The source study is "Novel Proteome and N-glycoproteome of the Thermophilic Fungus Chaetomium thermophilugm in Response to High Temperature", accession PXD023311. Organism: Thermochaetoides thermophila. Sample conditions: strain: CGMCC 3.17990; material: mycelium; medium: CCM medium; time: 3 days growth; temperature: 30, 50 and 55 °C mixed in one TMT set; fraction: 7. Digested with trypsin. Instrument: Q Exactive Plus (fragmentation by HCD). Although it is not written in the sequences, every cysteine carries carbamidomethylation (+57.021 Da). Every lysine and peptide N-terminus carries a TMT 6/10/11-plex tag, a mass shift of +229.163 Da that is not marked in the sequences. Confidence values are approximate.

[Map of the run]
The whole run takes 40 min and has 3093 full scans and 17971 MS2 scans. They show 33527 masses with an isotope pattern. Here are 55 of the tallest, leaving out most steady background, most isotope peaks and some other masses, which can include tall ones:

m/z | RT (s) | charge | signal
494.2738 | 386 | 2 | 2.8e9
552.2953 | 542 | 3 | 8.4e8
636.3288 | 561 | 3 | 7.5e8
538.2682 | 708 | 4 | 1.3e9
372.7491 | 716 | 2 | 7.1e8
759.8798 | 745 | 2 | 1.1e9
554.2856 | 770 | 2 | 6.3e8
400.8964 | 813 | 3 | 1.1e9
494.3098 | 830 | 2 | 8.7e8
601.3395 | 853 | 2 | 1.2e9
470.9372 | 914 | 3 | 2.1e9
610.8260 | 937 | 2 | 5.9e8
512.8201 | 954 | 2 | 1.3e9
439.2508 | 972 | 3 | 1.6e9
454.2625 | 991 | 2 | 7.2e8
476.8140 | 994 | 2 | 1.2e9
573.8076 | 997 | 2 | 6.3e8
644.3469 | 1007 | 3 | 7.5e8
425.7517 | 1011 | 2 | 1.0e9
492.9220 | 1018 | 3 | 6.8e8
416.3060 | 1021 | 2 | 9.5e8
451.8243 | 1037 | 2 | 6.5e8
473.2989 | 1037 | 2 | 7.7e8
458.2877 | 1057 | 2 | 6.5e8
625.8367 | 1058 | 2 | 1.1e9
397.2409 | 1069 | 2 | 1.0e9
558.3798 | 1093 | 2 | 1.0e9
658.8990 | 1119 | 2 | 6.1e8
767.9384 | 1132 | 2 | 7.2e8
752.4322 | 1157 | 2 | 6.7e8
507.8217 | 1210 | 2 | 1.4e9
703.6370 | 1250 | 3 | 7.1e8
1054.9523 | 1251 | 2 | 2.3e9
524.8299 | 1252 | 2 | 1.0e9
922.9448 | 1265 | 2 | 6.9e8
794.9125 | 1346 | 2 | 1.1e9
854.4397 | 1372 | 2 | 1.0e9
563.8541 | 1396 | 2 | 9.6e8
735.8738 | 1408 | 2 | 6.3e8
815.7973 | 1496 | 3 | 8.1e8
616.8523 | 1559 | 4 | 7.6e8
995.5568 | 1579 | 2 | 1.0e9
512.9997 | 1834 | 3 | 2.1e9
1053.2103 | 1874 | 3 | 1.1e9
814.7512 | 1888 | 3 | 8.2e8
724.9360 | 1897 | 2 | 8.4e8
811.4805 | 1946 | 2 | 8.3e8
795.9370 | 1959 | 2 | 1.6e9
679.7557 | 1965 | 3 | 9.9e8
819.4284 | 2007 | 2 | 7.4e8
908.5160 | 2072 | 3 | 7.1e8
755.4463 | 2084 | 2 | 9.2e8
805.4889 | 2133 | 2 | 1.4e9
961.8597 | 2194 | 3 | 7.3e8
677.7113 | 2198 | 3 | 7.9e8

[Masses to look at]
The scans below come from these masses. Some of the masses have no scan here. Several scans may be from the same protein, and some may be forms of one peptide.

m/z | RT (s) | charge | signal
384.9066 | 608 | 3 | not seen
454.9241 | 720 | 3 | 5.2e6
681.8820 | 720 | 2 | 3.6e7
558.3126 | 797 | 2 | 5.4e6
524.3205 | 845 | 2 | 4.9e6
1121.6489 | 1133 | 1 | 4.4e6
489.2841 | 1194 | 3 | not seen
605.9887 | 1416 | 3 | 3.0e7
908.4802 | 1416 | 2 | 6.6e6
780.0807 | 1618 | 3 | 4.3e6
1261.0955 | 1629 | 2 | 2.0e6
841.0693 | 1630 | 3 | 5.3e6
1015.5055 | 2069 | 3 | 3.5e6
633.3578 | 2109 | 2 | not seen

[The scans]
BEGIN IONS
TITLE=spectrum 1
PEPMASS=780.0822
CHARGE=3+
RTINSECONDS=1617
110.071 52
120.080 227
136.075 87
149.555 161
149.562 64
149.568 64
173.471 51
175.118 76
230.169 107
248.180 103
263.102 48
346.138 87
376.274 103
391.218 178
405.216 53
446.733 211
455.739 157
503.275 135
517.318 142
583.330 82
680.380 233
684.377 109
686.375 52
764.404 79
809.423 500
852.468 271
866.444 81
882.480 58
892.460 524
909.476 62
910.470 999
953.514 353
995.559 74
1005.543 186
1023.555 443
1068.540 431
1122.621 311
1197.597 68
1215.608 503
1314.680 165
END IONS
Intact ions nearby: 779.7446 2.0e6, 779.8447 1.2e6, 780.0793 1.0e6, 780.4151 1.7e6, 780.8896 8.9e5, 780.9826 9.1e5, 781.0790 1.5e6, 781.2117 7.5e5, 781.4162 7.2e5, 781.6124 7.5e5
Proposed peptides: unknown

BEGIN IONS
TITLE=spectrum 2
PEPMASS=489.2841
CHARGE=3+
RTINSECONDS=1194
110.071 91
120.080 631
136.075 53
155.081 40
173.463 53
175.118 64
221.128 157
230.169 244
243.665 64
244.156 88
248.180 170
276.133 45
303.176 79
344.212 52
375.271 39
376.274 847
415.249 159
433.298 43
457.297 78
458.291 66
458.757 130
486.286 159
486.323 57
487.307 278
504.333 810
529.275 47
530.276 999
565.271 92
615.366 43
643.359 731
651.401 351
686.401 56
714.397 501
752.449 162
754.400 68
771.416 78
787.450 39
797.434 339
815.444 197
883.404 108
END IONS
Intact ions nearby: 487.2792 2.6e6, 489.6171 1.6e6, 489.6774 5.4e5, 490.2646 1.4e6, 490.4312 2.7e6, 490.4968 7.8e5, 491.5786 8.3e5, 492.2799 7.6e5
Proposed peptides:
1) NADLATFQK (very strong)
Protein: DUF7143 domain-containing protein (CTHT_0019940, G0S373, Chaetomium thermophilum)
Labelled peaks: 376.274 [y1+]; 504.333 [y2+]; 651.401 [y3+]; 752.449 [y4+]; 344.212 [b1+]; 415.249 [b2+]; 530.276 [b3+]; 643.359 [b4+]; 714.397 [b5+]; 815.444 [b6+]; 486.323 [y2-H2O+]; 487.307 [y2-NH3+]; 244.156 [y2-NH3++]; 797.434 [b6-H2O+]; 615.366 [a4+]; 686.401 [a5+]; 787.450 [a6+]; 276.133 [internal FQ]; 120.080 [Imm-F]; 230.169 [whole tag]

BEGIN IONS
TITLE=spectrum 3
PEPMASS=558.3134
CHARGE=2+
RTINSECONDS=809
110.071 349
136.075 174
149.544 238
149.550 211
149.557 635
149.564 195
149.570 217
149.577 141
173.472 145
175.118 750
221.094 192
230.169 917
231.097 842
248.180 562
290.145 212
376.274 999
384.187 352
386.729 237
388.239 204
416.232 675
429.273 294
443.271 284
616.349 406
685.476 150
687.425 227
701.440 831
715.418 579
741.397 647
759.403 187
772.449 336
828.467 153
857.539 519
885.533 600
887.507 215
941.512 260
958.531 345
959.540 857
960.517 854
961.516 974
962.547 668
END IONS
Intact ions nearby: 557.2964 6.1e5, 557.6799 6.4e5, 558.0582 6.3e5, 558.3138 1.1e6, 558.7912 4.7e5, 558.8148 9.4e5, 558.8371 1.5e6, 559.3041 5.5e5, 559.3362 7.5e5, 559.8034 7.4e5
Proposed peptides:
1) TVADVEPR (moderate)
2) TVADVPER (very weak)
Protein: RNA helicase (CTHT_0067520, G0SGT7, Chaetomium thermophilum), if the peptide is right
Labelled peaks (top candidate): 175.118 [y1+]; 616.349 [b4+]; 715.418 [b5+]; 941.512 [b7+]; 384.187 [y3-NH3+]; 687.425 [a5+]; 230.169 [whole tag]

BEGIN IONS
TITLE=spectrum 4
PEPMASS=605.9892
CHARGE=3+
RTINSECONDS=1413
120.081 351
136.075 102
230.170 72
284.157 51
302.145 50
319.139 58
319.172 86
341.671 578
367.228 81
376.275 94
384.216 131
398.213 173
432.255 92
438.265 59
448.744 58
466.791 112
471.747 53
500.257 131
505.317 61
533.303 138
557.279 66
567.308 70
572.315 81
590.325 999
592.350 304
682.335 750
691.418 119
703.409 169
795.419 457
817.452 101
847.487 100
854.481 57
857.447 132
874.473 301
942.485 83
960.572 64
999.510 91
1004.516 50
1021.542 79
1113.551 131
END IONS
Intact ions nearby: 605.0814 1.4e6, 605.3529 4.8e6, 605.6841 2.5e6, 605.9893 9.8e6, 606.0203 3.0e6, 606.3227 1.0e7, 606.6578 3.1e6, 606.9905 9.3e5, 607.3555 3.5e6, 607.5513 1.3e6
Proposed peptides:
1) HAEDLFGNIGTISGR (very strong)
Protein: Eukaryotic translation initiation factor 3 subunit J (HCR1, G0S3T4, Chaetomium thermophilum)
Labelled peaks: 319.172 [y3+]; 432.255 [y4+]; 533.303 [y5+]; 590.325 [y6+]; 703.409 [y7+]; 817.452 [y8+]; 874.473 [y9+]; 1021.542 [y10+]; 367.228 [b1+]; 438.265 [b2+]; 567.308 [b3+]; 284.157 [b3++]; 682.335 [b4+]; 341.671 [b4++]; 795.419 [b5+]; 398.213 [b5++]; 942.485 [b6+]; 471.747 [b6++]; 999.510 [b7+]; 500.257 [b7++]; 1113.551 [b8+]; 557.279 [b8++]; 302.145 [y3-NH3+]; 572.315 [y6-H2O+]; 857.447 [y9-NH3+]; 1004.516 [y10-NH3+]; 319.139 [internal FGN]; 120.081 [Imm-F]; 230.170 [whole tag]

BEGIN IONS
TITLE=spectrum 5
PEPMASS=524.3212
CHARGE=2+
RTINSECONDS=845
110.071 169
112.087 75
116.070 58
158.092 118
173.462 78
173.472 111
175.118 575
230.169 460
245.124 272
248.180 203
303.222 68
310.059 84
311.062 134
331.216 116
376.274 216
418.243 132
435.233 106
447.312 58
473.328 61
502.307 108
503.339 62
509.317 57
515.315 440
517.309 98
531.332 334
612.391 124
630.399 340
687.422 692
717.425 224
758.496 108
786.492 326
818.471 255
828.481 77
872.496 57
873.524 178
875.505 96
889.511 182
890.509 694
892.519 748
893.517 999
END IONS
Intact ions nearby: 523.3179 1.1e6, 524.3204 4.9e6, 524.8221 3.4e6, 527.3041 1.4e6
Proposed peptides:
1) TSLVGVSR (very strong)
Protein: Eukaryotic translation initiation factor 3 subunit J (HCR1, G0S3T4, Chaetomium thermophilum)
Labelled peaks: 175.118 [y1+]; 517.309 [y5+]; 717.425 [y7+]; 331.216 [b1+]; 418.243 [b2+]; 531.332 [b3+]; 630.399 [b4+]; 687.422 [b5+]; 786.492 [b6+]; 873.524 [b7+]; 158.092 [y1-NH3+]; 245.124 [y2-NH3+]; 612.391 [b4-H2O+]; 303.222 [a1+]; 503.339 [a3+]; 758.496 [a6+]; 515.315 [precursor-H2O++]; 112.087 [Imm-R-NH3]; 230.169 [whole tag]

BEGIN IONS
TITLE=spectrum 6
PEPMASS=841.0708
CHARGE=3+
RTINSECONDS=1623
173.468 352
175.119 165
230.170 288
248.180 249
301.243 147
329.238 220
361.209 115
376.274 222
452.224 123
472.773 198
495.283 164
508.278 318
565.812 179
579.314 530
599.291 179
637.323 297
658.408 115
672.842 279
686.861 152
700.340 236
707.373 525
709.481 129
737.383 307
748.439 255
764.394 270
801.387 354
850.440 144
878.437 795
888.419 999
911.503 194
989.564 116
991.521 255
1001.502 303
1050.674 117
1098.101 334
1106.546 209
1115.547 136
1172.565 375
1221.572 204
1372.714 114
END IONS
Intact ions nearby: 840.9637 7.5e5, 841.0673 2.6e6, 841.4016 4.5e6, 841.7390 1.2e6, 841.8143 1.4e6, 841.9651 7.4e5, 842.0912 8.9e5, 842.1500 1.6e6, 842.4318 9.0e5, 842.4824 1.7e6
Proposed peptides:
1) MFAQGNIDDQGNLSTTFNYR (very strong)
Protein: Translocase of outer membrane 40 kDa subunit (CTHT_0028620, G0S7S2, Chaetomium thermophilum)
Labelled peaks: 175.119 [y1+]; 452.224 [y3+]; 599.291 [y4+]; 700.340 [y5+]; 801.387 [y6+]; 888.419 [y7+]; 1001.502 [y8+]; 1115.547 [y9+]; 1172.565 [y10+]; 361.209 [b1+]; 508.278 [b2+]; 579.314 [b3+]; 707.373 [b4+]; 764.394 [b5+]; 878.437 [b6+]; 991.521 [b7+]; 1106.546 [b8+]; 1221.572 [b9+]; 850.440 [a6+]; 230.170 [whole tag]

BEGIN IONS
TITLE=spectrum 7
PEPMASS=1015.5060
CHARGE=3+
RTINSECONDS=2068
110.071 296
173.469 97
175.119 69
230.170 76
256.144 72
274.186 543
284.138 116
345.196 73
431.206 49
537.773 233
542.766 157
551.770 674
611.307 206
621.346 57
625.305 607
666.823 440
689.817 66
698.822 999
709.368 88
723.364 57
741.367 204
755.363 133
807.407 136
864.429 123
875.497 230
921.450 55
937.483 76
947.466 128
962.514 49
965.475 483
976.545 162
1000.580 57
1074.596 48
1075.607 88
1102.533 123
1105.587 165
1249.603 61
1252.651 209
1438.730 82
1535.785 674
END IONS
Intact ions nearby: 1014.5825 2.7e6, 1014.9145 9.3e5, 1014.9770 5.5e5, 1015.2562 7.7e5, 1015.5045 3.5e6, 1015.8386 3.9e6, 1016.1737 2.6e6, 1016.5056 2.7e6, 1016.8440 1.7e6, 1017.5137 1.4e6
Proposed peptides:
1) DIYGEGTHFM[+15.9949]IPWFETPIIYDVR (very strong)
Protein: Prohibitin (CTHT_0057460, G0SCJ5, Chaetomium thermophilum)
Labelled peaks: 175.119 [y1+]; 274.186 [y2+]; 875.497 [y7+]; 976.545 [y8+]; 1105.587 [y9+]; 1252.651 [y10+]; 1438.730 [y11+]; 1535.785 [y12+]; 345.196 [b1+]; 621.346 [b3+]; 807.407 [b5+]; 864.429 [b6+]; 965.475 [b7+]; 1102.533 [b8+]; 551.770 [b8++]; 1249.603 [b9+]; 625.305 [b9++]; 698.822 [b10++]; 755.363 [b11++]; 947.466 [b7-H2O+]; 542.766 [b8-H2O++]; 689.817 [b10-H2O++]; 937.483 [a7+]; 256.144 [internal PW-CO]; 284.138 [internal PW]; 431.206 [internal PWF]; 110.071 [Imm-H]; 230.170 [whole tag]

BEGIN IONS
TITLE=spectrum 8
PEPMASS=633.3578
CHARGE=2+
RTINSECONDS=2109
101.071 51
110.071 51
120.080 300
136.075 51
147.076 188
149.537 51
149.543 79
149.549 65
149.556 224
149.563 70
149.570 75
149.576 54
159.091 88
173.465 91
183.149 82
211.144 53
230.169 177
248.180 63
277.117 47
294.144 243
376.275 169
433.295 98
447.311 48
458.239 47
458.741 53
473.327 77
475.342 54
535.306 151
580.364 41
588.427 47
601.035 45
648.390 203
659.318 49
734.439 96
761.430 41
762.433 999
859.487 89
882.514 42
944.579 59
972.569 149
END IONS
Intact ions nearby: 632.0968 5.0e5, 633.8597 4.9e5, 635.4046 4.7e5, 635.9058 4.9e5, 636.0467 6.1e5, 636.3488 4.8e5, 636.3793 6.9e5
Proposed peptides:
1) AFSLNPLFQ (very strong)
Protein: Translocase of outer membrane 40 kDa subunit (CTHT_0028620, G0S7S2, Chaetomium thermophilum)
Labelled peaks: 147.076 [y1+]; 294.144 [y2+]; 535.306 [b3+]; 648.390 [b4+]; 762.433 [b5+]; 859.487 [b6+]; 972.569 [b7+]; 277.117 [y2-NH3+]; 734.439 [a5+]; 944.579 [a7+]; 183.149 [internal PL-CO]; 211.144 [internal PL]; 101.071 [Imm-Q]; 120.080 [Imm-F]; 230.169 [whole tag]

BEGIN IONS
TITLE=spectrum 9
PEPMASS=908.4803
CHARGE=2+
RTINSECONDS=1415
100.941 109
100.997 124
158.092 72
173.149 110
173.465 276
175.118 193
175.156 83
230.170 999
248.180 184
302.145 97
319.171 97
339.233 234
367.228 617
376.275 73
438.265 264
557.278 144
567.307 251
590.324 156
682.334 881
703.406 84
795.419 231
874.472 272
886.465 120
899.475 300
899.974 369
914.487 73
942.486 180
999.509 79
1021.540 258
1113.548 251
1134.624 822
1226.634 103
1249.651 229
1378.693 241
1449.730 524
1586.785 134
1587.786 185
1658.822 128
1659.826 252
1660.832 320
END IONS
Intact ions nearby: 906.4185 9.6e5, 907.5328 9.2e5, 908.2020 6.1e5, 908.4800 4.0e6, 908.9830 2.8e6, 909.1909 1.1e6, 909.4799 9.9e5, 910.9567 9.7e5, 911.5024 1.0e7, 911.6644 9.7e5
Same neutral mass as scan 4, in a different charge state and at about the same time. The peaks in common include that scan's b7+, b8+, b8++, y3+, y6+, y7+, y9+ and y10+.
Proposed peptides:
1) HAEDLFGNIGTISGR (very strong)
Protein: Eukaryotic translation initiation factor 3 subunit J (HCR1, G0S3T4, Chaetomium thermophilum)
Labelled peaks: 175.118 [y1+]; 319.171 [y3+]; 590.324 [y6+]; 703.406 [y7+]; 874.472 [y9+]; 1021.540 [y10+]; 1134.624 [y11+]; 1249.651 [y12+]; 1378.693 [y13+]; 1449.730 [y14+]; 367.228 [b1+]; 438.265 [b2+]; 567.307 [b3+]; 682.334 [b4+]; 795.419 [b5+]; 942.486 [b6+]; 999.509 [b7+]; 1113.548 [b8+]; 557.278 [b8++]; 1226.634 [b9+]; 158.092 [y1-NH3+]; 302.145 [y3-NH3+]; 339.233 [a1+]; 914.487 [a6+]; 899.475 [precursor-H2O++]; 899.974 [precursor-NH3++]; 230.170 [whole tag]

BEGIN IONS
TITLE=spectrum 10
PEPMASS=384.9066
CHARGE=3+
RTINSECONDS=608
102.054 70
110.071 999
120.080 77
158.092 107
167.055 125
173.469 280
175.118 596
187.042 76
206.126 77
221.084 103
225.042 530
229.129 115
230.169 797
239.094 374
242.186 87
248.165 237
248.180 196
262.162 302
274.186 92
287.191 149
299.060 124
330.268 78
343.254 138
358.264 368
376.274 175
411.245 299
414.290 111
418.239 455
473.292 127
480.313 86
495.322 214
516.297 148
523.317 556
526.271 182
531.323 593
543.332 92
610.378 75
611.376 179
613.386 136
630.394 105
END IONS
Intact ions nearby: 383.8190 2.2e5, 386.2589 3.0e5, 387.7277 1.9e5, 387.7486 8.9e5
Proposed peptides:
1) GVHVIATAR (very strong)
Protein: Acylglycerone-phosphate reductase-like protein (CTHT_0037250, G0S7W7, Chaetomium thermophilum)
Labelled peaks: 175.118 [y1+]; 418.239 [y4+]; 531.323 [y5+]; 630.394 [y6+]; 287.191 [b1+]; 523.317 [b3+]; 262.162 [b3++]; 158.092 [y1-NH3+]; 229.129 [y2-NH3+]; 358.264 [a2+]; 495.322 [a3+]; 110.071 [Imm-H]; 230.169 [whole tag]

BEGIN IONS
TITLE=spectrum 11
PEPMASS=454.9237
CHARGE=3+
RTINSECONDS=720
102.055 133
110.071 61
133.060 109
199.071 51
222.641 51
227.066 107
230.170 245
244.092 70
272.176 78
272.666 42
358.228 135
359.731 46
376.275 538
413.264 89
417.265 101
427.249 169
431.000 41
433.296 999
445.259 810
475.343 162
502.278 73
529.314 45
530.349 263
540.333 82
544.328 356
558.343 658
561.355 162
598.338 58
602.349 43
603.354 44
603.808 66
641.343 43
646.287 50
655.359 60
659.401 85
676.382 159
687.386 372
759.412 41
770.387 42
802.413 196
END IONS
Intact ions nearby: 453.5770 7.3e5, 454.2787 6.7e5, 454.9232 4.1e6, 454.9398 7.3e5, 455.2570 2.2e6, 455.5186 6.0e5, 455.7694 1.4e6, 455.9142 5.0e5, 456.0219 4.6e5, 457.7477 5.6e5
Proposed peptides:
1) GASLEDQGK (very strong)
Protein: Phosphatidylinositol transfer protein SFH5 (CTHT_0000520, G0RXV4, Chaetomium thermophilum)
Labelled peaks: 376.275 [y1+]; 433.296 [y2+]; 561.355 [y3+]; 676.382 [y4+]; 358.228 [b2+]; 445.259 [b3+]; 558.343 [b4+]; 687.386 [b5+]; 802.413 [b6+]; 544.328 [y3-NH3+]; 272.666 [y3-NH3++]; 427.249 [b3-H2O+]; 540.333 [b4-H2O+]; 417.265 [a3+]; 530.349 [a4+]; 244.092 [internal DQ]; 102.055 [Imm-E]; 230.170 [whole tag]

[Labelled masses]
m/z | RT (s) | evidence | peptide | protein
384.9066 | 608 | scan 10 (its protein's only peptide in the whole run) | GVHVIATAR | Acylglycerone-phosphate reductase-like protein (G0S7W7) (rests on one peptide)
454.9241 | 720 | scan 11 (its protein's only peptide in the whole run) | GASLEDQGK | Phosphatidylinositol transfer protein SFH5 (G0RXV4) (rests on one peptide)
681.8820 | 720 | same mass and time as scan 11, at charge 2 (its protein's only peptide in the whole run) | GASLEDQGK | Phosphatidylinositol transfer protein SFH5 (G0RXV4) (rests on one peptide)
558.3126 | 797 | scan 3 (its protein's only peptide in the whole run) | TVADVEPR (uncertain) | RNA helicase (G0SGT7), if the peptide is right (rests on one peptide)
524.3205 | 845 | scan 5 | TSLVGVSR | HCR1
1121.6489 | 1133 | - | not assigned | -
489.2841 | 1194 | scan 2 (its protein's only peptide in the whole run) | NADLATFQK | DUF7143 domain-containing protein (G0S373) (rests on one peptide)
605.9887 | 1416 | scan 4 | HAEDLFGNIGTISGR | HCR1
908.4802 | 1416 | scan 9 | HAEDLFGNIGTISGR | HCR1
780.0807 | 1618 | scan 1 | not assigned | -
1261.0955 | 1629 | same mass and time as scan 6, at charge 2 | MFAQGNIDDQGNLSTTFNYR | Translocase of outer membrane 40 kDa subunit (G0S7S2)
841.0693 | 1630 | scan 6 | MFAQGNIDDQGNLSTTFNYR | Translocase of outer membrane 40 kDa subunit (G0S7S2)
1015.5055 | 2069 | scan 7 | DIYGEGTHFM[+15.9949]IPWFETPIIYDVR | Prohibitin (G0SCJ5)
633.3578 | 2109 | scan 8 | AFSLNPLFQ | Translocase of outer membrane 40 kDa subunit (G0S7S2)

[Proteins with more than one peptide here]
- Scans 4, 5 and 9: 2 peptides of Eukaryotic translation initiation factor 3 subunit J (HCR1, G0S3T4, Chaetomium thermophilum). These scans cover residues 127-141 and 250-257 of its 279 residues.
- Scans 6 and 8: 2 peptides of Translocase of outer membrane 40 kDa subunit (CTHT_0028620, G0S7S2, Chaetomium thermophilum). These scans cover residues 71-79 and 104-123 of its 347 residues.